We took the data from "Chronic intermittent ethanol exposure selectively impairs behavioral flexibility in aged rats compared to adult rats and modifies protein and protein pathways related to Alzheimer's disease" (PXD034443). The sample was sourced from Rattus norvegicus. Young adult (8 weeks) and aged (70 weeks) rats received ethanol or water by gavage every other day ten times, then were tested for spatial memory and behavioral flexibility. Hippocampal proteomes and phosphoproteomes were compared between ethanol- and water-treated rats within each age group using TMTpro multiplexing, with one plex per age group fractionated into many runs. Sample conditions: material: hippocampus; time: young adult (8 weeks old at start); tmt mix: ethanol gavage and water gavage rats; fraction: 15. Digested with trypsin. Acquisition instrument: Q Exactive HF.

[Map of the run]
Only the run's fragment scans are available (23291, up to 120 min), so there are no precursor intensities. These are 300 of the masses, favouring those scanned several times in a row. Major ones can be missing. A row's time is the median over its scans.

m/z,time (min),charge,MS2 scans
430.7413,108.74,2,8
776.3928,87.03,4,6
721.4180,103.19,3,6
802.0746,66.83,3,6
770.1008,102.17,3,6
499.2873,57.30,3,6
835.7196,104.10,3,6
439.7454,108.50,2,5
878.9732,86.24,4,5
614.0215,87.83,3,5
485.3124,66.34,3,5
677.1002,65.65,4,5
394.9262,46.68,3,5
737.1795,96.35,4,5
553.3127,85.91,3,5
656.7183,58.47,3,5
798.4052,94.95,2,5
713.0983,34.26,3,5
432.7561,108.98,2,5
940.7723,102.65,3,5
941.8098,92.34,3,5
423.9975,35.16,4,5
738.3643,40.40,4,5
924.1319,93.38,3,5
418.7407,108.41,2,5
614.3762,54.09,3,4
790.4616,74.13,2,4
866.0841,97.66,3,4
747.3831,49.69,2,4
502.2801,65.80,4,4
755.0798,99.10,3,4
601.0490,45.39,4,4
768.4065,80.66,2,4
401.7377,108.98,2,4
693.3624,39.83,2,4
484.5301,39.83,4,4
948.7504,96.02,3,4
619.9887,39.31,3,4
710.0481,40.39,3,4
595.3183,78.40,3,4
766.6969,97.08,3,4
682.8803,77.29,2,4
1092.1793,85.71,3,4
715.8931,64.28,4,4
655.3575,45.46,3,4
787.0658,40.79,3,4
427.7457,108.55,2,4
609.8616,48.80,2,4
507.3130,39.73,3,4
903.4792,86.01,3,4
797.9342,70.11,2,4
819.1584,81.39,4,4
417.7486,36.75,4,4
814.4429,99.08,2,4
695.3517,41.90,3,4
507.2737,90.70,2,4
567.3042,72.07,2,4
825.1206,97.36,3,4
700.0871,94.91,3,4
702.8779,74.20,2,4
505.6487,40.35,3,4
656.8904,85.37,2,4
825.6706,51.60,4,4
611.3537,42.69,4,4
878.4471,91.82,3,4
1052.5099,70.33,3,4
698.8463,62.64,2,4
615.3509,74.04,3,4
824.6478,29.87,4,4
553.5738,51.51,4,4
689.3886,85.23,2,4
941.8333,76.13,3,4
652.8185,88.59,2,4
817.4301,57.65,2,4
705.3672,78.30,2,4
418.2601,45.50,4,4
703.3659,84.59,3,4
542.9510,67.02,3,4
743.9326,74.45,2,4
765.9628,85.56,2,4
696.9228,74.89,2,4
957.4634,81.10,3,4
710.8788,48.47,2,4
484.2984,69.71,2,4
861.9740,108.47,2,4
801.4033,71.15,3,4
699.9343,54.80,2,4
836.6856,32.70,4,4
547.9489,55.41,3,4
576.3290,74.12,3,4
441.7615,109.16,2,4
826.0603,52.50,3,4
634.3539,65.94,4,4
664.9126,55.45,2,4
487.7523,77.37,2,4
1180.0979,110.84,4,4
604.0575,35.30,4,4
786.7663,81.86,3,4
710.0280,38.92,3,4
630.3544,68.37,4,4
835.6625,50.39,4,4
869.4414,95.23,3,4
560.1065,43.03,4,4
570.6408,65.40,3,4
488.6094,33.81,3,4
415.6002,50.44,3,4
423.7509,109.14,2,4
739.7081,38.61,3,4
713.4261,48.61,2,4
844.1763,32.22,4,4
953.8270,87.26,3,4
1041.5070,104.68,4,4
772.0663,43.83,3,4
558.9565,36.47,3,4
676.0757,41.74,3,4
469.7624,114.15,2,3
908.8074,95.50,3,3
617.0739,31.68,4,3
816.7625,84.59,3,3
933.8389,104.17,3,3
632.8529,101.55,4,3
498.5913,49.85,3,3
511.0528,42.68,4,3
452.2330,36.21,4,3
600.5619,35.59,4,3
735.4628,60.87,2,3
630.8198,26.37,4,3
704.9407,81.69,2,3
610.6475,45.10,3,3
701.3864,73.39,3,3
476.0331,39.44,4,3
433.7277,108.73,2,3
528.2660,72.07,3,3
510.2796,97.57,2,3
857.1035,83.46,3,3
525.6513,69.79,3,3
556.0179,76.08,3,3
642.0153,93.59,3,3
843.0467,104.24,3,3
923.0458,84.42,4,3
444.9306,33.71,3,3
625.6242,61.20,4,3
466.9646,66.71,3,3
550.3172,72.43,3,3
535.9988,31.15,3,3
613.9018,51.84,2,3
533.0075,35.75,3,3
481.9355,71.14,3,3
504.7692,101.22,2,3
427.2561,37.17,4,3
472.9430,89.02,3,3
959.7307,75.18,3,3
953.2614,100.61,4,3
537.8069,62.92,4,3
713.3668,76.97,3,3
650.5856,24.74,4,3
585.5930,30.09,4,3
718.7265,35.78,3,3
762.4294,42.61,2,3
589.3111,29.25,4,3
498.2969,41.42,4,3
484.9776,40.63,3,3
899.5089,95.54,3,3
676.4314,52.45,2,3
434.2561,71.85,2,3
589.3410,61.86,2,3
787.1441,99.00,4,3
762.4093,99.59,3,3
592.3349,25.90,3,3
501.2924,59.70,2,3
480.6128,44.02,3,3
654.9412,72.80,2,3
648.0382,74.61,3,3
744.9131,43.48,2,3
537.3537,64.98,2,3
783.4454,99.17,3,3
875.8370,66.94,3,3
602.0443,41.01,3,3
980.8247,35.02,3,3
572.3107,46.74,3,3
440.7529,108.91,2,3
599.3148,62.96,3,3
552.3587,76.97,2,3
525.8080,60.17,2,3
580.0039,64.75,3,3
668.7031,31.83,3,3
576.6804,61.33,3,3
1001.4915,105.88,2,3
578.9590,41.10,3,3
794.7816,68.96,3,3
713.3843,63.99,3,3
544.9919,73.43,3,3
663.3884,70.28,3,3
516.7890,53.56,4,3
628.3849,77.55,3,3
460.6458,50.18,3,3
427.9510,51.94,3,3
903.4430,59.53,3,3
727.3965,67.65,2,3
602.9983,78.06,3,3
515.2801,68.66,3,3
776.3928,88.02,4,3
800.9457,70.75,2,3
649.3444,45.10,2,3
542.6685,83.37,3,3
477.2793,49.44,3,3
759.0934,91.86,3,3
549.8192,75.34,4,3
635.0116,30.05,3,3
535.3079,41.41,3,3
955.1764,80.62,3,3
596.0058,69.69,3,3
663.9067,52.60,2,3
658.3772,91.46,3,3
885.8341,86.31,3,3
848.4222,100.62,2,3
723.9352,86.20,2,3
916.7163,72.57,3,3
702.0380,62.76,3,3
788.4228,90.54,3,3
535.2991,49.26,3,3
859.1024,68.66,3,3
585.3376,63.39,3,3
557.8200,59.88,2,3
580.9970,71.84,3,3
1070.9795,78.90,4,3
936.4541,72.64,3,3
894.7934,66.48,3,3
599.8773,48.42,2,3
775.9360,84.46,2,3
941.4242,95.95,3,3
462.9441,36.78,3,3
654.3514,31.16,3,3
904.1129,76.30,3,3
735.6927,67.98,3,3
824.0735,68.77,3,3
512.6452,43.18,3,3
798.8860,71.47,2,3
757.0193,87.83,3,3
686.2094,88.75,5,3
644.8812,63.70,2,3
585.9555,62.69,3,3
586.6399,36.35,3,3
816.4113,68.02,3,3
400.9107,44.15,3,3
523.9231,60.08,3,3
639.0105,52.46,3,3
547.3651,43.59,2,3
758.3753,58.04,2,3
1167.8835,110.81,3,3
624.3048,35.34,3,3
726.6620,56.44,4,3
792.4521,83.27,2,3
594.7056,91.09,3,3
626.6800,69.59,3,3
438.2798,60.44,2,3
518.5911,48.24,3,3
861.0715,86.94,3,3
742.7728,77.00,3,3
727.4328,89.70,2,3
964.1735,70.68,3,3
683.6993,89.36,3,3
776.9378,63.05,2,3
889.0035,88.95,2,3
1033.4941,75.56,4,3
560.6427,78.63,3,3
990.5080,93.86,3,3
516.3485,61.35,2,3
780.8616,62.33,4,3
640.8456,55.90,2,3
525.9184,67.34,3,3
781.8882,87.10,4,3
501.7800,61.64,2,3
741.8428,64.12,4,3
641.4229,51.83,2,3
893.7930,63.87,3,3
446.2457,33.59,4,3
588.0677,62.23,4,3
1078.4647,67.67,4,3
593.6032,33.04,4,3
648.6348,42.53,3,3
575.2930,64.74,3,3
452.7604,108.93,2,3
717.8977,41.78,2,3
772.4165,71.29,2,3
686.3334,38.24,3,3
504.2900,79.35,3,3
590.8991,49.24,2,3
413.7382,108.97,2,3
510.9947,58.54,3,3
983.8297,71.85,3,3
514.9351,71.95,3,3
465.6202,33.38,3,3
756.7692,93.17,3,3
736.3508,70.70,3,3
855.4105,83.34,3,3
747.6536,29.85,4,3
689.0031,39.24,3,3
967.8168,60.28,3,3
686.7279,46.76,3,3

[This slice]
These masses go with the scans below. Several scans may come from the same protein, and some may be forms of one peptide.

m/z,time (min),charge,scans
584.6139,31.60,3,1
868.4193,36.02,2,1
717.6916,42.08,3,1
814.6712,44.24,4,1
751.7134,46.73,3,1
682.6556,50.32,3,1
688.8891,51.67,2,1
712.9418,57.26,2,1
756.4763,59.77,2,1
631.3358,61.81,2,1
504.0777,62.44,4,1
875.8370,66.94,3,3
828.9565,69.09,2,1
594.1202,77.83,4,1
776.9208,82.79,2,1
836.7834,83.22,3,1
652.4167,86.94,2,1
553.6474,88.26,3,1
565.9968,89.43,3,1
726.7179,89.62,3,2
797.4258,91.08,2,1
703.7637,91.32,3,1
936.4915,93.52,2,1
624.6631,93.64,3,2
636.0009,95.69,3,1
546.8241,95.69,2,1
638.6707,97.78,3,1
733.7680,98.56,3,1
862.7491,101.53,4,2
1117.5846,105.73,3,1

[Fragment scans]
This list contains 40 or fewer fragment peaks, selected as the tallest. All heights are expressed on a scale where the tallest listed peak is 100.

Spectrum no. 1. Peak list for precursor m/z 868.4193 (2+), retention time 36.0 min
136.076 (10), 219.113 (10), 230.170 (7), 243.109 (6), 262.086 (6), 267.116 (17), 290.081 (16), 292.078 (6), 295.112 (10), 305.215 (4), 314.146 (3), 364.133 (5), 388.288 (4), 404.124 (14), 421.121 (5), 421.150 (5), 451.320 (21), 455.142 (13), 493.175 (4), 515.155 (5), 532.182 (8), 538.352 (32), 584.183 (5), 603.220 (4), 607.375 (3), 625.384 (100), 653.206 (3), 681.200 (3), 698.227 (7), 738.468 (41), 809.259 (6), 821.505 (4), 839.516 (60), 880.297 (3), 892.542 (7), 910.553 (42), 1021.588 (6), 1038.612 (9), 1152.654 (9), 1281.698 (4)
Candidates:
1. YMC(+57.02)ENQATISSK(+304.21): secure, 99%
From: Albumin (Alb, P02770)
Annotation: immonium Y 136.076, int NQ 243.109, int C(+57.02)E-CO 262.086, a2 267.116, int C(+57.02)E 290.081, int MC(+57.02) 292.078, b2 295.112, whole tag 305.215, int NQA 314.146, int C(+57.02)EN 404.124, int MC(+57.02)E 421.121, y1 451.320, b3 455.142, int C(+57.02)ENQ 532.182, y2 538.352, b4 584.183, y3-H2O 607.375, y3 625.384, b5-NH3 681.200, b5 698.227, y4 738.468, b6-NH3 809.259, y5-H2O 821.505, y5 839.516, b7-NH3 880.297, y6-H2O 892.542, y6 910.553, y7-NH3 1021.588, y7 1038.612, y8 1152.654, y9 1281.698

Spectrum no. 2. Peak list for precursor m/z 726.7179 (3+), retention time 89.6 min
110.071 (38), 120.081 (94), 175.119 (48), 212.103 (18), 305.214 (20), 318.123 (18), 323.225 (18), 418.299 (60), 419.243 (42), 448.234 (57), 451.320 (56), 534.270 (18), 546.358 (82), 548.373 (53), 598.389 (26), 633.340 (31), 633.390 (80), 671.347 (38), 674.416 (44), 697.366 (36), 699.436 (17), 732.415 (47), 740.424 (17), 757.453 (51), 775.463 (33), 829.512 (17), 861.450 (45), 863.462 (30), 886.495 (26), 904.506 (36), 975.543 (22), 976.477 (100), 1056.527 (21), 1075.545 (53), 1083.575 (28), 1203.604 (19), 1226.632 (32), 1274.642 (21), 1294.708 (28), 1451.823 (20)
Candidates:
1. (+304.21)-LQQTQ(+0.98)AQVDEVVDIMR: secure, 99%
From: Vesicle-associated membrane protein 2 (Vamp2, P63045)
Annotation: y1 175.119, whole tag 305.214, b1 418.299, y3 419.243, y4 534.270, b2 546.358, y5 633.340, b3 674.416, b4-H2O 757.453, b4 775.463, y7 861.450, b5-H2O 886.495, b5 904.506, b6 975.543, y8 976.477, y9 1075.545, y10 1203.604, y11 1274.642

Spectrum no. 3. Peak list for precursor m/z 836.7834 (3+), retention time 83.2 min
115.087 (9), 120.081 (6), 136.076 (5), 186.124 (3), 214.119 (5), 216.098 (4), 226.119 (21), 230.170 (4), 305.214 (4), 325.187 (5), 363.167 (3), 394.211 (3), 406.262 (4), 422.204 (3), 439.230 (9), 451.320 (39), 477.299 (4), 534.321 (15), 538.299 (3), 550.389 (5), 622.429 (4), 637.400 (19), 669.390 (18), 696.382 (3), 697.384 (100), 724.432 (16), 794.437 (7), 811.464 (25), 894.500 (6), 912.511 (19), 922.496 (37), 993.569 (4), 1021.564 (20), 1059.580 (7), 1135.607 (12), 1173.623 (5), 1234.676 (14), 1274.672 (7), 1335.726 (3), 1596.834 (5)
Candidates:
1. (+304.21)-TAGYPQVNVTNFTSSWK(+304.21): secure, 99%
From: Spectrin beta chain (Sptb, A0A8I6AWM3)
Annotation: immonium F 120.081, immonium Y 136.076, int VN-CO 186.124, int VN 214.119, int TN 216.098, int PQ 226.119, whole tag 305.214, int PQV 325.187, int TNF 363.167, b1 406.262, int PQVN 439.230, y1 451.320, b2 477.299, b3 534.321, int PQVNV 538.299, y2 637.400, a4 669.390, b4 697.384, y3 724.432, b5 794.437, y4 811.464, y5-H2O 894.500, y5 912.511, b6 922.496, a7 993.569, b7 1021.564, y6 1059.580, b8 1135.607, y7 1173.623, b9 1234.676, y8 1274.672, b10 1335.726, b12 1596.834

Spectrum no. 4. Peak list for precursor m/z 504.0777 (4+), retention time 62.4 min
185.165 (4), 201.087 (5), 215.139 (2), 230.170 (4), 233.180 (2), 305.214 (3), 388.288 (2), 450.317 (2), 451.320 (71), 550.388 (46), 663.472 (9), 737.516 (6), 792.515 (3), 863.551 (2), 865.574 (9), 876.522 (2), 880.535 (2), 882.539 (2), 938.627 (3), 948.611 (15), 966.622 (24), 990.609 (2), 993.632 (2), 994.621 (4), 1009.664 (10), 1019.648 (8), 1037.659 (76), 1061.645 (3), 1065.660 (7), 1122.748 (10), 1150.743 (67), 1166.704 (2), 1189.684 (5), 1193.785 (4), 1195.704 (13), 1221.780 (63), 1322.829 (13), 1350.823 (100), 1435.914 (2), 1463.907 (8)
Candidates:
1. (+304.21)-K(+304.21)QTALAELVK(+304.21): secure, 99%
From: Albumin (Alb, P02770)
Annotation: int AE 201.087, whole tag 305.214, y1 451.320, y2 550.388, y3 663.472, b1 737.516, y4 792.515, y5 863.551, b2 865.574, a3 938.627, b3-H2O 948.611, b3 966.622, a4 1009.664, b4-H2O 1019.648, b4 1037.659, a5 1122.748, b5 1150.743, a6 1193.785, b6 1221.780, a7 1322.829, b7 1350.823, a8 1435.914, b8 1463.907

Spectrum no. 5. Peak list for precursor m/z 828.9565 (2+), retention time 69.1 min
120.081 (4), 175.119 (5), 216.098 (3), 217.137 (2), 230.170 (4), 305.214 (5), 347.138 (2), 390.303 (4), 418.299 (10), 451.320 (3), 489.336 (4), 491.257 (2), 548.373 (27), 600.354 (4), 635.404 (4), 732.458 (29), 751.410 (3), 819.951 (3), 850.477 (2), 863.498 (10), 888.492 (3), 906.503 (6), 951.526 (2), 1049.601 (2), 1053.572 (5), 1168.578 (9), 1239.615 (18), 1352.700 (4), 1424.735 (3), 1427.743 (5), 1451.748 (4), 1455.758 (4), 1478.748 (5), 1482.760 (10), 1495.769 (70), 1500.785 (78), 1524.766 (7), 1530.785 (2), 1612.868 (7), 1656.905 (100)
Candidates:
1. (+304.21)-LAGC(+57.02)TVFITGASR: secure, 99%
From: Hydroxysteroid dehydrogenase-like protein 2 (Hsdl2, Q4V8F9)
Annotation: immonium F 120.081, y1 175.119, whole tag 305.214, a1 390.303, b1 418.299, b2 489.336, y5 491.257, y7 751.410, p-H2O^2+ 819.951, y8 850.477, b6-H2O 888.492, b6 906.503, y9 951.526, b7 1053.572, y11 1168.578, y12 1239.615, p 1656.905

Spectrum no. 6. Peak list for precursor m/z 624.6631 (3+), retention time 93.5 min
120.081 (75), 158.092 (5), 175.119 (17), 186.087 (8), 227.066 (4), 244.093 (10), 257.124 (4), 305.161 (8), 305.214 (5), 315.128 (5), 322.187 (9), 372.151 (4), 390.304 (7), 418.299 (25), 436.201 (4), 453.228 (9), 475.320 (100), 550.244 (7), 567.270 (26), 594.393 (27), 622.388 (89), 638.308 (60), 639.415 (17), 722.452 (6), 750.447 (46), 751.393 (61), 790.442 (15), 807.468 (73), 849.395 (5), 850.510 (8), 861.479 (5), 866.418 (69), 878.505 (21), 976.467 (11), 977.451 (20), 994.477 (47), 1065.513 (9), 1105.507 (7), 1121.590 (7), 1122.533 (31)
Candidates:
1. (+304.21)-LGFQGAQDLANMFR: secure, 99%
From: NmrA-like family domain-containing protein 1 (Fragments) (Nmral1, P86172)
Annotation: immonium F 120.081, y1-NH3 158.092, y1 175.119, int QG 186.087, int QD 244.093, int QGA 257.124, y2-NH3 305.161, whole tag 305.214, int AQD 315.128, y2 322.187, int GAQD 372.151, a1 390.304, b1 418.299, y3-NH3 436.201, y3 453.228, b2 475.320, y4-NH3 550.244, y4 567.270, a3 594.393, b3 622.388, y5 638.308, a4 722.452, b4 750.447, y6 751.393, b5-NH3 790.442, b5 807.468, y7-NH3 849.395, a6 850.510, b6-NH3 861.479, y7 866.418, b6 878.505, y8-H2O 976.467, y8-NH3 977.451, y8 994.477, y9 1065.513, y10-NH3 1105.507, b8 1121.590, y10 1122.533

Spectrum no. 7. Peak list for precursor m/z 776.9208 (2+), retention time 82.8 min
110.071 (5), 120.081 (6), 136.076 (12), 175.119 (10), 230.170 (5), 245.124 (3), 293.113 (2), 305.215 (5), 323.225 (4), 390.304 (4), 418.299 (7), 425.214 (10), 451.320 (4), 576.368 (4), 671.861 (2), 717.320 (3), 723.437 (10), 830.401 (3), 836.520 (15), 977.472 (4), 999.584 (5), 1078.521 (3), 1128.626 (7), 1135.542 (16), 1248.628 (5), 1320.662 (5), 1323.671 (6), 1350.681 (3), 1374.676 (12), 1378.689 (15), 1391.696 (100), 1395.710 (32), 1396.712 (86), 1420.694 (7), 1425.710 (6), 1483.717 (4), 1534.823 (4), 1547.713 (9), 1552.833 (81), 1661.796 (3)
Candidates:
1. (+304.21)-LGTFLYEYSR: secure, 99%
From: Albumin (Alb, P02770)
Annotation: immonium F 120.081, immonium Y 136.076, y1 175.119, y2-NH3 245.124, whole tag 305.215, a1 390.304, b1 418.299, y3 425.214, b3 576.368, y5 717.320, b4 723.437, y6 830.401, b5 836.520, y7 977.472, b6 999.584, y8 1078.521, b7 1128.626, y9 1135.542, p 1552.833

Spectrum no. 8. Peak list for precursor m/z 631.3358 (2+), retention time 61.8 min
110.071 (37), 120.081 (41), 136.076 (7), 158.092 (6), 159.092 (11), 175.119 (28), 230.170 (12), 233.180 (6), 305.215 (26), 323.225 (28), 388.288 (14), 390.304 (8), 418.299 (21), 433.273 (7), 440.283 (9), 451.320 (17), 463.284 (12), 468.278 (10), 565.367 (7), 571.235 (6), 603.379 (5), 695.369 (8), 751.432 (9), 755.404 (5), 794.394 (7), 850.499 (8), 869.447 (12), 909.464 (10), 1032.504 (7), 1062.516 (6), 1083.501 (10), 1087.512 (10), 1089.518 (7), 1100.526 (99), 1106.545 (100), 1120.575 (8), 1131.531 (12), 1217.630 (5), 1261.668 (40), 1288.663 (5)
Candidates:
1. (+304.21)-YWTNFAR: probable, 95%
From: Carboxylic ester hydrolase (Ache, A0A9K3Y822)
Annotation: immonium F 120.081, immonium Y 136.076, y1-NH3 158.092, immonium W 159.092, y1 175.119, whole tag 305.215, a1 440.283, b1 468.278, b3 755.404, y6 794.394, b4 869.447, p 1261.668

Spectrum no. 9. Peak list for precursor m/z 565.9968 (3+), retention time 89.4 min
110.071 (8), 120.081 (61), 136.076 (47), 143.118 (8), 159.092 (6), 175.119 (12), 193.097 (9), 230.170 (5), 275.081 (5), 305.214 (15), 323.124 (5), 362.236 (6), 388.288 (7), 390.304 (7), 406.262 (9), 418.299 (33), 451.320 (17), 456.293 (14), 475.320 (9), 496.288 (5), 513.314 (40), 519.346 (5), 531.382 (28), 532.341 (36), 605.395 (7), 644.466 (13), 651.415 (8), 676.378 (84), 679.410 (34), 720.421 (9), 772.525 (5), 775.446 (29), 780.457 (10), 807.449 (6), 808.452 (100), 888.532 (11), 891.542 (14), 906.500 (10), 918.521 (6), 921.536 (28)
Candidates:
1. (+304.21)-GLGFELVYGPAIR: secure, 99%
From: Ribonuclease P/MRP subunit p30 (Rpp30, A0A8I6AG83)
Annotation: immonium F 120.081, immonium Y 136.076, y1 175.119, whole tag 305.214, b1 362.236, y4 456.293, b2 475.320, y5-NH3 496.288, y5 513.314, b3 532.341, a4 651.415, y6 676.378, b4 679.410, y7 775.446, a5 780.457, b5 808.452, y8 888.532, b6 921.536

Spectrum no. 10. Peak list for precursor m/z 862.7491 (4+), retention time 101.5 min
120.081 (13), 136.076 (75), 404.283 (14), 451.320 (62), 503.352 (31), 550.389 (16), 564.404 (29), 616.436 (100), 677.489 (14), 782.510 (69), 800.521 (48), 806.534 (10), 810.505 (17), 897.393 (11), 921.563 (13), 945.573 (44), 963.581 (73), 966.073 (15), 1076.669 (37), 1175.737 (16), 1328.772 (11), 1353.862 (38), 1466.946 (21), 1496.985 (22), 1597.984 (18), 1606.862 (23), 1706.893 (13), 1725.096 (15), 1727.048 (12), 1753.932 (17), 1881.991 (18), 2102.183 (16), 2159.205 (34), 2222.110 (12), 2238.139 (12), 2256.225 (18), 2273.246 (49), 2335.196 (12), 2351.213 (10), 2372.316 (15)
Candidates:
1. (+304.21)-VVLPSYLVNGGDGFQMIK(+304.21)DELLK(+304.21): secure, 99%
From: 5'-nucleotidase (Nt5e, P21588)
Annotation: immonium F 120.081, immonium Y 136.076, b1 404.283, y1 451.320, b2 503.352, y2 564.404, b3 616.436, y3 677.489, b5-H2O 782.510, b5 800.521, y4 806.534, y5 921.563, b6-H2O 945.573, b6 963.581, b7 1076.669, b8 1175.737, y6 1353.862, y7 1466.946, y8 1597.984, y13 2102.183, y14 2159.205, y15-NH3 2256.225, y15 2273.246, y16 2372.316

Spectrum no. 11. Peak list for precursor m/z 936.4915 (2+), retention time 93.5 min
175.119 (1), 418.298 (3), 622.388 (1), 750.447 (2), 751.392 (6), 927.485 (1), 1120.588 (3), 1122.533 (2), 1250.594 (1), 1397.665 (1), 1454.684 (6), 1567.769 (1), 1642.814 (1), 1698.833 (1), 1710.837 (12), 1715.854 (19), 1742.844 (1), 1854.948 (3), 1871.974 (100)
Same neutral mass as scan 6, in a different charge state and at about the same time. Recurring here: scan 6's b1, b3, b4, y1, y6 and y10.
Candidates:
1. (+304.21)-LGFQGAQDLANMFR: probable, 90%
From: NmrA-like family domain-containing protein 1 (Fragments) (Nmral1, P86172)
Annotation: y1 175.119, b1 418.298, b3 622.388, b4 750.447, y6 751.392, p-H2O^2+ 927.485, y10 1122.533, y11 1250.594, y12 1397.665, y13 1454.684, p 1871.974

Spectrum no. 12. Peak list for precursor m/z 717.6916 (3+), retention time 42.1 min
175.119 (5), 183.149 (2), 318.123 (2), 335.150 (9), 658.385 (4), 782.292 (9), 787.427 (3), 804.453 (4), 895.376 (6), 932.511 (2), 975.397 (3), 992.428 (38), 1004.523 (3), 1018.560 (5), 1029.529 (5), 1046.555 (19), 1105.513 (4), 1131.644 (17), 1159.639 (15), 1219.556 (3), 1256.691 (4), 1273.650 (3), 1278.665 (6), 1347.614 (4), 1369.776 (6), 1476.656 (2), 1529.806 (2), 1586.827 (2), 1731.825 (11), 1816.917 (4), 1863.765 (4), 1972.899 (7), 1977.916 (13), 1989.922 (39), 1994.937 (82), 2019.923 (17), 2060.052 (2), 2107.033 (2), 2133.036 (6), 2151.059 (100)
Candidates:
1. (+304.21)-DRVEQNLPLC(+57.02)GTEC(+57.02)R: secure, 99%
From: Protein AAR2 homolog (Aar2, A0A0G2K0P7)
Annotation: y1 175.119, y2-NH3 318.123, y2 335.150, b3-NH3 658.385, y6 782.292, b4-NH3 787.427, b4 804.453, y7 895.376, b5 932.511, y8-NH3 975.397, y8 992.428, a6 1018.560, b6-NH3 1029.529, b6 1046.555, y9 1105.513, a7 1131.644, b7 1159.639, y10 1219.556, b8 1256.691, y11 1347.614, b9 1369.776, y12 1476.656, b10 1529.806, b11 1586.827, y14 1731.825, b13 1816.917, p 2151.059

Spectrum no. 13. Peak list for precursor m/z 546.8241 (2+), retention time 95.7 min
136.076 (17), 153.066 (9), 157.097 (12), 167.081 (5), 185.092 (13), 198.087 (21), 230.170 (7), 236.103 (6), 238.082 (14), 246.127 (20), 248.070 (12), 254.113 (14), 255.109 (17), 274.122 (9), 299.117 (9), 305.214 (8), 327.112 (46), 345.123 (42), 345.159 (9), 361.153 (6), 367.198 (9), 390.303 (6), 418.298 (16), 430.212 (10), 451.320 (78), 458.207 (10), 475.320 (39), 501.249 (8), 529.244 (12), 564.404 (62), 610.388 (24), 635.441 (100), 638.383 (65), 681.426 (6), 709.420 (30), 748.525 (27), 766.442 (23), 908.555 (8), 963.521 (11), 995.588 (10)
Candidates:
1. C(+57.02)SLAPLK(+304.21): uncertain, 40%
2. C(+57.02)SLAPIK(+304.21): uncertain, 40%
3. C(+57.02)SLPALK(+304.21): outside chance, 10%
From: U6 small nuclear RNA (adenine-(43)-N(6))-methyltransferase (Mettl16, D3Z9M1), if the peptide is right
Annotation for the leading candidate: b2 248.070, whole tag 305.214, b3 361.153, y1 451.320, a5 501.249, b5 529.244, y2 564.404

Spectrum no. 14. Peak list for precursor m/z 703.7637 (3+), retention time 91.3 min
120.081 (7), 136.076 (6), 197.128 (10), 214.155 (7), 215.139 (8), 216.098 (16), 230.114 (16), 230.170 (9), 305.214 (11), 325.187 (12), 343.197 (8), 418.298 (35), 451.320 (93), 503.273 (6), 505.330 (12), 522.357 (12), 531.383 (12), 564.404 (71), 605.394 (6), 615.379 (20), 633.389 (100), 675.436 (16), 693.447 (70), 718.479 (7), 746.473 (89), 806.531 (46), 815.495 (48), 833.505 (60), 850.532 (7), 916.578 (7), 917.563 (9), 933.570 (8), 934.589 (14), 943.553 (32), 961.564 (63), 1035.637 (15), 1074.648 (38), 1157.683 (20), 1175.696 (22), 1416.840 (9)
Candidates:
1. (+304.21)-ISQLSQLTQLELK(+304.21): secure, 99%
From: Volume-regulated anion channel subunit LRRC8D (Lrrc8d, Q5U308)
Annotation: int LT-H2O 197.128, int LT 215.139, int SQ 216.098, int TQ 230.114, whole tag 305.214, int QLT-H2O 325.187, int QLT 343.197, b1 418.298, y1 451.320, b2 505.330, y2 564.404, a3 605.394, b3-H2O 615.379, b3 633.389, y3-H2O 675.436, y3 693.447, a4 718.479, b4 746.473, y4 806.531, b5-H2O 815.495, b5 833.505, y5-H2O 916.578, y5-NH3 917.563, a6 933.570, y5 934.589, b6-H2O 943.553, b6 961.564, y6 1035.637, b7 1074.648, b8-H2O 1157.683, b8 1175.696, b10 1416.840

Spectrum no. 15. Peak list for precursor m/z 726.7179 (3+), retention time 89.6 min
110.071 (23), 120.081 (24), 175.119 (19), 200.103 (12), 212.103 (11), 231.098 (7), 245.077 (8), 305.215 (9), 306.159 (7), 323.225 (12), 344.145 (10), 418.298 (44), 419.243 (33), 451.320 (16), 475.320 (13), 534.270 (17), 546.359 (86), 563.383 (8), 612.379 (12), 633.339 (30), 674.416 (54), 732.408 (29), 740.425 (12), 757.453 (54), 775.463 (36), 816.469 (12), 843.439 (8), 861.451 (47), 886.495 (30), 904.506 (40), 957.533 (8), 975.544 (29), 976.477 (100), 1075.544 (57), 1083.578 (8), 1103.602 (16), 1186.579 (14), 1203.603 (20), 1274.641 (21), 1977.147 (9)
The same precursor as scan 2 and at about the same time. The peaks in common include that scan's y3, y4, y5, y7, y8, y9, y10 and y11.
Candidates:
1. (+304.21)-LQQTQ(+0.98)AQVDEVVDIMR: secure, 99%
From: Vesicle-associated membrane protein 2 (Vamp2, P63045)
Annotation: y1 175.119, int AQ 200.103, int TQ(+0.98) 231.098, int DE 245.077, whole tag 305.215, y2 306.159, int VDE 344.145, b1 418.298, y3 419.243, y4 534.270, b2 546.359, y5 633.339, b3 674.416, y6 732.408, b4-H2O 757.453, b4 775.463, y7-H2O 843.439, y7 861.451, b5-H2O 886.495, b5 904.506, b6-H2O 957.533, b6 975.544, y8 976.477, y9 1075.544, b7 1103.602, y10-NH3 1186.579, y10 1203.603, y11 1274.641

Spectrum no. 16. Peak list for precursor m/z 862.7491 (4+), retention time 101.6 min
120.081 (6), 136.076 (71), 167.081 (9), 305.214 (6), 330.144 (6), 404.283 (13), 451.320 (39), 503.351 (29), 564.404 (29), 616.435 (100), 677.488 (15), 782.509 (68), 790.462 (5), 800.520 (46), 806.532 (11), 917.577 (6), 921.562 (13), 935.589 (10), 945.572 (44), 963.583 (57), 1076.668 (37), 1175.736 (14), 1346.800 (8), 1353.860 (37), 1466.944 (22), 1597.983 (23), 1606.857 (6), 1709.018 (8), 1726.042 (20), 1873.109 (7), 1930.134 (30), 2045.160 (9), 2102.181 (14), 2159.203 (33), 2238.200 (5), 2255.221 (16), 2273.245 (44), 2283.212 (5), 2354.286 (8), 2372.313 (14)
Same precursor as scan 10 and at about the same time. Recurring here: that scan's y5, y6, y7, y8, y13, y14, y15 and y16.
Candidates:
1. (+304.21)-VVLPSYLVNGGDGFQMIK(+304.21)DELLK(+304.21): secure, 99%
From: 5'-nucleotidase (Nt5e, P21588)
Annotation: immonium F 120.081, immonium Y 136.076, whole tag 305.214, b1 404.283, y1 451.320, b2 503.351, y2 564.404, b3 616.435, y3 677.488, b5-H2O 782.509, int IK(+304.21)DE 790.462, b5 800.520, y4 806.532, y5 921.562, a6 935.589, b6-H2O 945.572, b6 963.583, b7 1076.668, b8 1175.736, b10 1346.800, y6 1353.860, y7 1466.944, y8 1597.983, y9-NH3 1709.018, y9 1726.042, y10 1873.109, y11 1930.134, y12 2045.160, y13 2102.181, y14 2159.203, y15-H2O 2255.221, y15 2273.245, y16-H2O 2354.286, y16 2372.313

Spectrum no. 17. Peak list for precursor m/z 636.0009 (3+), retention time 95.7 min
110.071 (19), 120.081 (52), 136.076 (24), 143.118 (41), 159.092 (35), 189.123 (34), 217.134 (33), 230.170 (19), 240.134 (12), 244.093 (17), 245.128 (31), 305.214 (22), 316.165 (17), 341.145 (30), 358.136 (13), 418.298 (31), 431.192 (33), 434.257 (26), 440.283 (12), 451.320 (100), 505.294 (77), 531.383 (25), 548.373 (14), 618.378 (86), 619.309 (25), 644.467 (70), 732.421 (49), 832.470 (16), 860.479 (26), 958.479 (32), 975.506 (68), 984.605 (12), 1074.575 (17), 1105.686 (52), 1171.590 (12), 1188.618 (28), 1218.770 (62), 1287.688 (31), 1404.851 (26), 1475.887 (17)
Candidates:
1. (+304.21)-EALNQDVNVPFAN(+0.98)GI: probable, 90%
From: Volume-regulated anion channel subunit LRRC8D (Lrrc8d, Q5U308)
Annotation: immonium F 120.081, y2 189.123, int PF-CO 217.134, int QD 244.093, int PF 245.128, whole tag 305.214, int PFA 316.165, int NQD 358.136, int PFAN(+0.98) 431.192, b1 434.257, b2 505.294, b3 618.378, y6 619.309, b4 732.421, b5 860.479, b6-NH3 958.479, b6 975.506, b7 1074.575, b8-NH3 1171.590, b8 1188.618, b9 1287.688

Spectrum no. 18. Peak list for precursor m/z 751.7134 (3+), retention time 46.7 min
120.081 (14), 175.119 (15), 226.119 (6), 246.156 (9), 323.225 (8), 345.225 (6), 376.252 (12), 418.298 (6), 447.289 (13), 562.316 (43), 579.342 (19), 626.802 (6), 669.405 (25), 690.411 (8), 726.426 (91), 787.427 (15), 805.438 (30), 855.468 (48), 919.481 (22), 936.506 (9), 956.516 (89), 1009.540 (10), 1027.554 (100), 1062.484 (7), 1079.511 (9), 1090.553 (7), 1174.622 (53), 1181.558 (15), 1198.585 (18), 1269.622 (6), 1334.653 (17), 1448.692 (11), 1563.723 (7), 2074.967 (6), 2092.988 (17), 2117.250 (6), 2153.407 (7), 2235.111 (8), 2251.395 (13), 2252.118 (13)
Candidates:
1. AADK(+304.21)DNC(+57.02)FATEGPNLVAR: secure, 99%
From: Albumin (Alb, P02770)
Annotation: immonium F 120.081, y1 175.119, y2 246.156, y3 345.225, y6 669.405, b4 690.411, y7 726.426, b5-H2O 787.427, b5 805.438, y8 855.468, b6 919.481, y9 956.516, y10-H2O 1009.540, y10 1027.554, b7-NH3 1062.484, b7 1079.511, y11 1174.622, y12 1334.653, y13 1448.692, y14 1563.723

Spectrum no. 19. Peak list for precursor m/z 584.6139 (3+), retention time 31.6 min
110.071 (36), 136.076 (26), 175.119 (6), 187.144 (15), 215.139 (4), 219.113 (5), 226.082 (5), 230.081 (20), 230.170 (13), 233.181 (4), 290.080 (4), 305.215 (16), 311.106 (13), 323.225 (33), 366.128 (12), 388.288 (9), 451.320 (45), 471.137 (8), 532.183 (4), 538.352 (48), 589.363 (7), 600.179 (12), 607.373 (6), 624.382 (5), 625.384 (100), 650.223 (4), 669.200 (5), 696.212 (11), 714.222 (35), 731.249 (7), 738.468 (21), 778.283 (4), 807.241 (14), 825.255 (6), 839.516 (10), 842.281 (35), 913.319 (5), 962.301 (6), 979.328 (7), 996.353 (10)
Against scan 1, this peptide measures about 16.00 Da heavier. Recurring here: scan 1's y1, y2, y3, y4 and y5. Moved by the same mass: that scan's b2 to 311.106, b3 to 471.137, b4 to 600.179, b5 to 714.222.
Candidates:
1. YM(+15.99)C(+57.02)ENQATISSK(+304.21): secure, 99%
From: Albumin (Alb, P02770)
Annotation: immonium Y 136.076, int TI-CO 187.144, int TI 215.139, int C(+57.02)E 290.080, whole tag 305.215, b2 311.106, y1 451.320, b3 471.137, int C(+57.02)ENQ 532.183, y2 538.352, b4 600.179, y3-H2O 607.373, y3 625.384, b5-CH4SO 650.223, b5-H2O 696.212, b5 714.222, y4 738.468, b6-CH4SO 778.283, b6-NH3 825.255, y5 839.516, b6 842.281, b7 913.319, b8-H2O 996.353

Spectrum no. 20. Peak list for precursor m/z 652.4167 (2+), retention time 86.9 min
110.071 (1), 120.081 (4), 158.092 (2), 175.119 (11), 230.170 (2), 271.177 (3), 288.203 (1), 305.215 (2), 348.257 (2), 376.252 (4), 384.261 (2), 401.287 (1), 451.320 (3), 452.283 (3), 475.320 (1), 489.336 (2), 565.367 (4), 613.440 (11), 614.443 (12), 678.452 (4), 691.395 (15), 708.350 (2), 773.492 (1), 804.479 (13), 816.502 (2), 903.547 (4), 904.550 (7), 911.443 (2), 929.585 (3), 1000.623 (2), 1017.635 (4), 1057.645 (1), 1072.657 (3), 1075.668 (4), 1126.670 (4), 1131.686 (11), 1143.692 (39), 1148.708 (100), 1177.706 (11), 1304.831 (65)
Candidates:
1. (+304.21)-ALSDLVLLR: secure, 99%
From: Synaptic vesicular amine transporter (Slc18a2, Q01827)
Annotation: y1-NH3 158.092, y1 175.119, y2-NH3 271.177, y2 288.203, whole tag 305.215, a1 348.257, b1 376.252, y3-NH3 384.261, y3 401.287, b2 489.336, y5 613.440, b4 691.395, b5 804.479, b6 903.547

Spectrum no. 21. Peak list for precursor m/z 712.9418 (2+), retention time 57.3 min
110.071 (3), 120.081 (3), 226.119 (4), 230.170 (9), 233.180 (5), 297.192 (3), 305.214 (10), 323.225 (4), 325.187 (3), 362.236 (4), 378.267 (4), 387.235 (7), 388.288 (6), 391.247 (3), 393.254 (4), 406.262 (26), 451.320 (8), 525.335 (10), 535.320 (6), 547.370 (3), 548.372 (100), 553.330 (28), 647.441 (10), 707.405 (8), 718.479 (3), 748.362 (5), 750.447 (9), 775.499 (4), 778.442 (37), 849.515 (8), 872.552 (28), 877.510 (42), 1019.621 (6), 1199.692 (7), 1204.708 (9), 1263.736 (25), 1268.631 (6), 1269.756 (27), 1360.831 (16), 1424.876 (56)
Candidates:
1. (+304.21)-TFPGAVPK(+304.21): secure, 99%
From: Lysosome-associated membrane glycoprotein 2 (Lamp2, P17046)
Annotation: immonium F 120.081, int PGA 226.119, whole tag 305.214, int PGAV 325.187, a1 378.267, b1 406.262, y1 451.320, a2 525.335, b2-H2O 535.320, y2 548.372, b2 553.330, y3 647.441, b4 707.405, y4 718.479, a5 750.447, y5 775.499, b5 778.442, a6 849.515, y6 872.552, b6 877.510, y7 1019.621, p 1424.876

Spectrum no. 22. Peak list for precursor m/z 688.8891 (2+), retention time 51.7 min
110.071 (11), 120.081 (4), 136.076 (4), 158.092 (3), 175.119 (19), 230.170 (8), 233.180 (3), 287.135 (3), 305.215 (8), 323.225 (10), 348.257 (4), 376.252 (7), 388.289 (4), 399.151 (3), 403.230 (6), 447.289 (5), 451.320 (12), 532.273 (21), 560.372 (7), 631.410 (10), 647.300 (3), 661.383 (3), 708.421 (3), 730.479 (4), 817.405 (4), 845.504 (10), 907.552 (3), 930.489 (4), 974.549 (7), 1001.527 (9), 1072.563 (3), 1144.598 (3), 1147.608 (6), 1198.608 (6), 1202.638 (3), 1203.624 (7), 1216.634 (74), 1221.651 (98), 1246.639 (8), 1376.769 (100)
Candidates:
1. (+304.21)-AALAVDEVER: secure, 99%
From: Eukaryotic translation initiation factor 4 gamma 1 (Eif4g1, D3ZU13)
Annotation: y1-NH3 158.092, y1 175.119, y2-NH3 287.135, whole tag 305.215, a1 348.257, b1 376.252, y3 403.230, b2 447.289, y4 532.273, b3 560.372, b4 631.410, y5 647.300, b5 730.479, y7 817.405, b6 845.504, y8 930.489, b7 974.549, y9 1001.527, p 1376.769

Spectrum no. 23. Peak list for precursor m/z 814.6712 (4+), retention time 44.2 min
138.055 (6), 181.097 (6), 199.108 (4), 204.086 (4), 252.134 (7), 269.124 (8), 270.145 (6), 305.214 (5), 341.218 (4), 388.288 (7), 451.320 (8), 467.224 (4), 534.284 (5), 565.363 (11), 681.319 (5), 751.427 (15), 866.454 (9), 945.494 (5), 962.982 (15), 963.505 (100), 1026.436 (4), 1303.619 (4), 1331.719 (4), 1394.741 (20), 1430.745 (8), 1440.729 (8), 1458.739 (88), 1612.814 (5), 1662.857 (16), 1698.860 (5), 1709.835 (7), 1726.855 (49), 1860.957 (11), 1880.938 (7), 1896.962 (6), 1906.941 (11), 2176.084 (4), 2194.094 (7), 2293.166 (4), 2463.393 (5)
Candidates:
1. (+304.21)-GGDM(+15.99)SEEK(+304.21)PGNPTPTAVPDGENK(+304.21): secure, 99%
From: Thioredoxin-related transmembrane protein 2 (Tmx2, Q5XIK2)
Annotation: int PT-H2O 181.097, int PT 199.108, int PTA-H2O 252.134, int PGN 269.124, int PTA 270.145, whole tag 305.214, y1 451.320, int PGNPT 467.224, b3 534.284, y2 565.363, b4 681.319, y4 751.427, y5 866.454, y6-H2O 945.494, b13^2+ 962.982, y6 963.505, b7 1026.436, y10 1331.719, b8-CH4SO 1394.741, a8 1430.745, b8-H2O 1440.729, b8 1458.739, b10 1612.814, b11-CH4SO 1662.857, a11 1698.860, b11-NH3 1709.835, b11 1726.855, b13-CH4SO 1860.957, b13-H2O 1906.941, b16-H2O 2176.084, b16 2194.094, b17 2293.166

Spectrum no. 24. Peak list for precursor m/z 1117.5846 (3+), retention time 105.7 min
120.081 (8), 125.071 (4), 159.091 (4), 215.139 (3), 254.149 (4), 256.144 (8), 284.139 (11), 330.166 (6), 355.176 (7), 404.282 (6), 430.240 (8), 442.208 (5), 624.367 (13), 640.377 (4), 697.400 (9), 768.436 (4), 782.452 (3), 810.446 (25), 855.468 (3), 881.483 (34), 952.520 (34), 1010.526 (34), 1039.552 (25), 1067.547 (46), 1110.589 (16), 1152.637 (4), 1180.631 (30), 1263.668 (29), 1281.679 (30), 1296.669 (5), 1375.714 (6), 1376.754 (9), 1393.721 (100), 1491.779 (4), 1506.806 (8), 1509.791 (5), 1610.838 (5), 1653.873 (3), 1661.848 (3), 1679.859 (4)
Candidates:
1. (+304.21)-VGYWAEGLTLDTSFIPWASPSAGPLPASR: secure, 99%
From: Metabotropic glutamate receptor 2 (Grm2, P31421)
Annotation: immonium F 120.081, immonium W 159.091, int LT 215.139, int PW-CO 256.144, int PW 284.139, int TLD 330.166, int PWA 355.176, b1 404.282, y4 430.240, int PWAS 442.208, b3 624.367, y6 640.377, y7 697.400, y8 768.436, a4 782.452, b4 810.446, y9 855.468, b5 881.483, y10 952.520, b6 1010.526, y11 1039.552, b7 1067.547, y12 1110.589, a8 1152.637, b8 1180.631, b9-H2O 1263.668, b9 1281.679, y13 1296.669, y14-H2O 1375.714, b10-H2O 1376.754, y14 1393.721, b11-H2O 1491.779, y15 1506.806, b11 1509.791, b12 1610.838, y16 1653.873, b13-H2O 1679.859

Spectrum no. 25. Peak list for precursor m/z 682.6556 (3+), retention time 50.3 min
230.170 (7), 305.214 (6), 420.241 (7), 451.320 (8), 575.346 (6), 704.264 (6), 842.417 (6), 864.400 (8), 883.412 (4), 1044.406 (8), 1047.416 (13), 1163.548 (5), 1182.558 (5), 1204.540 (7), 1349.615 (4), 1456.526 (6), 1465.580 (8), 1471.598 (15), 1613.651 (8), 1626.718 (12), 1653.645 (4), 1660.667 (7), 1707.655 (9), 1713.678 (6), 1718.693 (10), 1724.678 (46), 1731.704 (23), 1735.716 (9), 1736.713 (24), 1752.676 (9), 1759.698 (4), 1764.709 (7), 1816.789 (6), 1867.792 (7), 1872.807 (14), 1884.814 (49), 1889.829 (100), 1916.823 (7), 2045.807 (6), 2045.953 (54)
Candidates:
1. (+304.21)-DNYGELADC(+57.02)C(+57.02)AK(+304.21) + a sodium ion in place of a proton (+21.982 Da) (site open): uncertain, 40%
From: Albumin (Alb, P02770), if the peptide is right
Annotation: whole tag 305.214, b1 420.241, y1 451.320, y4 842.417, b5 883.412, y7 1163.548, b8 1204.540, y9 1349.615, y11 1626.718, p 2045.953

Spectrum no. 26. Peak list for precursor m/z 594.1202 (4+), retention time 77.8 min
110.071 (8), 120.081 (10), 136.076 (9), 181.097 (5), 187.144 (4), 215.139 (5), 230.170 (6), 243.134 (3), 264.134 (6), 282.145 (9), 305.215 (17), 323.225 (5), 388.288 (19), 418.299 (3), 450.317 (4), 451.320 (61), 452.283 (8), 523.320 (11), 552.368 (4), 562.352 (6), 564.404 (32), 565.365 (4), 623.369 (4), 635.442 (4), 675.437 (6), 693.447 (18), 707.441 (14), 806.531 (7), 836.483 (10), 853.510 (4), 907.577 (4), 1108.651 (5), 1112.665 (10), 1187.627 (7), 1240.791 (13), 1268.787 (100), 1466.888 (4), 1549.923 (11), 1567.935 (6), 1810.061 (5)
Candidates:
1. (+304.21)-FAALEK(+304.21)PTTLELK(+304.21): secure, 99%
From: Spectrin beta chain (Sptb, A0A8I6AWM3)
Annotation: immonium F 120.081, int TL-CO 187.144, int TL 215.139, int LE 243.134, whole tag 305.215, y1 451.320, b1 452.283, b2 523.320, int EK(+304.21) 562.352, y2 564.404, y3-H2O 675.437, y3 693.447, b4 707.441, y4 806.531, b5 836.483, y5 907.577, a6 1240.791, b6 1268.787, b8 1466.888, b9-H2O 1549.923, b9 1567.935, b11 1810.061

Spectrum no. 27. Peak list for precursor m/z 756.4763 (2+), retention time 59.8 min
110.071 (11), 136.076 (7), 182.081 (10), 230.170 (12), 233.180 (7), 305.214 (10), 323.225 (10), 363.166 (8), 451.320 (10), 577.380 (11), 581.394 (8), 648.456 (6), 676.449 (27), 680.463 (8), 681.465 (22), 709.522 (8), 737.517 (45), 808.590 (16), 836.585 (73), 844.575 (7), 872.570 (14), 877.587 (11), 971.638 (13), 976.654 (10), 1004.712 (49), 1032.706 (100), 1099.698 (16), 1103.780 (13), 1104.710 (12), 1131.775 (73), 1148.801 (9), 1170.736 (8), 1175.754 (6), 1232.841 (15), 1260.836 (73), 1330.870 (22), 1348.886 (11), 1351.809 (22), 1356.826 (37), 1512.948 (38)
Candidates:
1. (+304.21)-K(+304.21)VPVVQAY: probable, 95%
From: 5'-nucleotidase (Nt5e, P21588)
Annotation: immonium Y 136.076, y1 182.081, whole tag 305.214, y3-H2O 363.166, a1 709.522, b1 737.517, a2 808.590, b2 836.585, a4 1004.712, b4 1032.706, a5 1103.780, b5 1131.775, b7 1330.870

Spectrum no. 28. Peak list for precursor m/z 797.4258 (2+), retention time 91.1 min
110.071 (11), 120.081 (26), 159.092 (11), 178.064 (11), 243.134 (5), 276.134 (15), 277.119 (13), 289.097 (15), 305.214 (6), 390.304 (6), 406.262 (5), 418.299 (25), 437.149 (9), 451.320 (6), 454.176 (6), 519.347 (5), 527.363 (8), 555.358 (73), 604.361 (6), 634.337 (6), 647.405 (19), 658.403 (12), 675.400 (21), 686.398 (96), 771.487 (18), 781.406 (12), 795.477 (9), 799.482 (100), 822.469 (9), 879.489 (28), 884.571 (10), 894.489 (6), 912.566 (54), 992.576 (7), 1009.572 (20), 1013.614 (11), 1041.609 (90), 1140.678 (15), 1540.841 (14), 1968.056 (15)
Candidates:
1. (+304.21)-LHMLLEVC(+57.02)QF: secure, 99%
From: Spectrin beta chain (Sptb, A0A8I6AWM3)
Annotation: immonium H 110.071, immonium F 120.081, int LE 243.134, y2-H2O 276.134, y2-NH3 277.119, int C(+57.02)Q 289.097, whole tag 305.214, a1 390.304, b1 418.299, y3-NH3 437.149, y3 454.176, a2 527.363, b2 555.358, a3 658.403, b3 686.398, a4 771.487, b4 799.482, a5 884.571, b5 912.566, a6 1013.614, b6 1041.609, b7 1140.678

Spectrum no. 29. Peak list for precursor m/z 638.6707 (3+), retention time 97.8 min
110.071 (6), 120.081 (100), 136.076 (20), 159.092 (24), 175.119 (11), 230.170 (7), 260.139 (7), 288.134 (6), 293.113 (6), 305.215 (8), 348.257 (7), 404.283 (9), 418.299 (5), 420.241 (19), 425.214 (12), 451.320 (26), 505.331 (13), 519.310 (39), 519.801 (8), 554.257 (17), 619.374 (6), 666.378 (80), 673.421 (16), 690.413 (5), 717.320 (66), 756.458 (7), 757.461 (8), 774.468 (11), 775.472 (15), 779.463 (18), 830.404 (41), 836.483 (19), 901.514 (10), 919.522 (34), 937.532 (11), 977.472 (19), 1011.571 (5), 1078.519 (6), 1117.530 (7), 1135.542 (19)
Compared with scan 7, the neutral mass is about 361.16 Da heavier. The peaks in common include that scan's y1, y3, y5, y6, y7, y8 and y9. Shifted by that mass: that scan's b1 to 779.463 (b4 here), b3 to 937.532 (b6 here).
Candidates:
1. (+304.21)-DVFLGTFLYEYSR: secure, 99%
From: Albumin (Alb, P02770)
Annotation: immonium F 120.081, immonium Y 136.076, y1 175.119, int YE 293.113, whole tag 305.215, b1 420.241, y3 425.214, b2 519.310, y4 554.257, b3 666.378, y5 717.320, b4 779.463, y6 830.404, b5 836.483, b6-H2O 919.522, b6 937.532, y7 977.472, y8 1078.519, y9-H2O 1117.530, y9 1135.542

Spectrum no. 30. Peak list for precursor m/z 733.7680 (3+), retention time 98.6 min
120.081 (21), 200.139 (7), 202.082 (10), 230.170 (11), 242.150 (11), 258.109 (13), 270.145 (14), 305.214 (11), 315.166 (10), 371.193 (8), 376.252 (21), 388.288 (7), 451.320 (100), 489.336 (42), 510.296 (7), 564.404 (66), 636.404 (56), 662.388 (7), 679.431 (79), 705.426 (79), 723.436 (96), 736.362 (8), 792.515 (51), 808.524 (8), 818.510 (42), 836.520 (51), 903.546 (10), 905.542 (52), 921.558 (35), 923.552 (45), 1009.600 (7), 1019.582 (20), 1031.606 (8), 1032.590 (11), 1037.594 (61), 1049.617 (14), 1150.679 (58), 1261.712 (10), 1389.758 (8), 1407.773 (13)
Candidates:
1. (+304.21)-AIFSLSNLQELDLK(+304.21): secure, 99%
From: Volume-regulated anion channel subunit LRRC8D (Lrrc8d, Q5U308)
Annotation: immonium F 120.081, int SN 202.082, int LQ 242.150, int QE 258.109, whole tag 305.214, int LSN 315.166, int LQE 371.193, b1 376.252, y1 451.320, b2 489.336, y2 564.404, b3 636.404, y3 679.431, b4-H2O 705.426, b4 723.436, y4 792.515, a5 808.524, b5-H2O 818.510, b5 836.520, y5-H2O 903.546, b6-H2O 905.542, y5 921.558, b6 923.552, a7 1009.600, b7-H2O 1019.582, y6-H2O 1031.606, y6-NH3 1032.590, b7 1037.594, y6 1049.617, b8 1150.679, b9-NH3 1261.712, b10-H2O 1389.758, b10 1407.773

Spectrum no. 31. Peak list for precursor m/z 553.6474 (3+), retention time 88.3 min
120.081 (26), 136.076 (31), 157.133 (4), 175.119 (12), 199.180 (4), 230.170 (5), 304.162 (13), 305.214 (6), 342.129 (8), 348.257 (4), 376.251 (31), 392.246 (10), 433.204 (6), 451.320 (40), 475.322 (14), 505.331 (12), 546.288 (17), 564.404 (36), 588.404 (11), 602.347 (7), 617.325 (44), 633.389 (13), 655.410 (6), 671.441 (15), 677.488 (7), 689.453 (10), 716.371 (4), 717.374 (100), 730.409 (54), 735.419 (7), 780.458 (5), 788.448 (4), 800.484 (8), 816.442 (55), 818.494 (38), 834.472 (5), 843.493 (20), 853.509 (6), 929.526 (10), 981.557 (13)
Candidates:
1. (+304.21)-APEDVILALEER: secure, 99%
From: U6 small nuclear RNA (adenine-(43)-N(6))-methyltransferase (Mettl16, D3Z9M1)
Annotation: y1 175.119, y2 304.162, whole tag 305.214, int PED 342.129, a1 348.257, b1 376.251, y3 433.204, y4 546.288, b3 602.347, y5 617.325, b4 717.374, y6 730.409, a5 788.448, b5 816.442, y7 843.493, b6 929.526

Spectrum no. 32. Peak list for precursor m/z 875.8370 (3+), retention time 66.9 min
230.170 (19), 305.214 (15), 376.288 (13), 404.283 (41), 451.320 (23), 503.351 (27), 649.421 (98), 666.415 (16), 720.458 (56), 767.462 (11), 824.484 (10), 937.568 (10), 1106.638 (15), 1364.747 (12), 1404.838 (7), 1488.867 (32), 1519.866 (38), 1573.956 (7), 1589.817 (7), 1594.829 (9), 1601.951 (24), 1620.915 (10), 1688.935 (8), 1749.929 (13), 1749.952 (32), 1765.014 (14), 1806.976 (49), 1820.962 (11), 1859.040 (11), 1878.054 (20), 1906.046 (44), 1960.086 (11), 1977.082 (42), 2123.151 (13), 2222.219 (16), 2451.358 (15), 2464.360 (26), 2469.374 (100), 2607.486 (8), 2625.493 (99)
Candidates: not identified

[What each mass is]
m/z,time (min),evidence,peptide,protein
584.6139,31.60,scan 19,YM(+15.99)C(+57.02)ENQATISSK(+304.21),Alb
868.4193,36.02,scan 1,YMC(+57.02)ENQATISSK(+304.21),Alb
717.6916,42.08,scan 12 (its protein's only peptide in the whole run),(+304.21)-DRVEQNLPLC(+57.02)GTEC(+57.02)R,Aar2 (rests on one peptide)
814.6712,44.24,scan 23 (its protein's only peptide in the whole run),(+304.21)-GGDM(+15.99)SEEK(+304.21)PGNPTPTAVPDGENK(+304.21),Tmx2 (rests on one peptide)
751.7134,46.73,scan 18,AADK(+304.21)DNC(+57.02)FATEGPNLVAR,Alb
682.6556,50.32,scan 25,"(+304.21)-DNYGELADC(+57.02)C(+57.02)AK(+304.21) and a sodium ion in place of a proton (+21.982 Da), position not fixed by the fragments (only a guess)","Alb, if the peptide is right"
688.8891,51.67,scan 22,(+304.21)-AALAVDEVER,Eif4g1
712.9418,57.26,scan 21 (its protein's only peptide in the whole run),(+304.21)-TFPGAVPK(+304.21),Lamp2 (rests on one peptide)
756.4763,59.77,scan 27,(+304.21)-K(+304.21)VPVVQAY,Nt5e
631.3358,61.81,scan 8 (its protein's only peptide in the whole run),(+304.21)-YWTNFAR,Ache (rests on one peptide)
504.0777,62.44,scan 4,(+304.21)-K(+304.21)QTALAELVK(+304.21),Alb
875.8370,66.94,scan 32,not assigned,-
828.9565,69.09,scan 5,(+304.21)-LAGC(+57.02)TVFITGASR,Hsdl2
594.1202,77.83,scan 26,(+304.21)-FAALEK(+304.21)PTTLELK(+304.21),Sptb
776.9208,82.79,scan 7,(+304.21)-LGTFLYEYSR,Alb
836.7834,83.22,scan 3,(+304.21)-TAGYPQVNVTNFTSSWK(+304.21),Sptb
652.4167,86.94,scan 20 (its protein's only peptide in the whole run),(+304.21)-ALSDLVLLR,Slc18a2 (rests on one peptide)
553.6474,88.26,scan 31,(+304.21)-APEDVILALEER,Mettl16
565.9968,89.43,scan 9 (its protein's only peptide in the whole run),(+304.21)-GLGFELVYGPAIR,Rpp30 (rests on one peptide)
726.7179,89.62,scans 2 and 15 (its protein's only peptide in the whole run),(+304.21)-LQQTQ(+0.98)AQVDEVVDIMR,Vamp2 (rests on one peptide)
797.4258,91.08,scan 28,(+304.21)-LHMLLEVC(+57.02)QF,Sptb
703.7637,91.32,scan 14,(+304.21)-ISQLSQLTQLELK(+304.21),Lrrc8d
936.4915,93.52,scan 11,(+304.21)-LGFQGAQDLANMFR,Nmral1
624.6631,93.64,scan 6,(+304.21)-LGFQGAQDLANMFR,Nmral1
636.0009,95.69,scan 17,(+304.21)-EALNQDVNVPFAN(+0.98)GI,Lrrc8d
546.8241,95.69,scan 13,C(+57.02)SLAPLK(+304.21) (only a guess),"Mettl16, if the peptide is right"
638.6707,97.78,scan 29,(+304.21)-DVFLGTFLYEYSR,Alb
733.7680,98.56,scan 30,(+304.21)-AIFSLSNLQELDLK(+304.21),Lrrc8d
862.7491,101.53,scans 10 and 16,(+304.21)-VVLPSYLVNGGDGFQMIK(+304.21)DELLK(+304.21),Nt5e
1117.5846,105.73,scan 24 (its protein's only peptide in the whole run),(+304.21)-VGYWAEGLTLDTSFIPWASPSAGPLPASR,Grm2 (rests on one peptide)

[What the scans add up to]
- Scans 1, 4, 7, 18, 19 and 29: 5 peptides of Albumin (Alb, P02770). These scans cover residues 287-298, 348-360, 549-558 and 585-602 of its 608 residues. Scan 25 may belong here too.
- Scans 3, 26 and 28: 3 peptides of Spectrin beta chain (Sptb, A0A8I6AWM3). These scans cover residues 187-203, 2005-2014 and 2065-2077 of its 2329 residues.
- Scans 10, 16 and 27: 2 peptides of 5'-nucleotidase (Nt5e, P21588). These scans cover residues 276-283 and 497-519 of its 576 residues.
- Scans 14, 17 and 30: 3 peptides of Volume-regulated anion channel subunit LRRC8D (Lrrc8d, Q5U308). These scans cover residues 653-666, 794-806 and 844-858 of its 858 residues.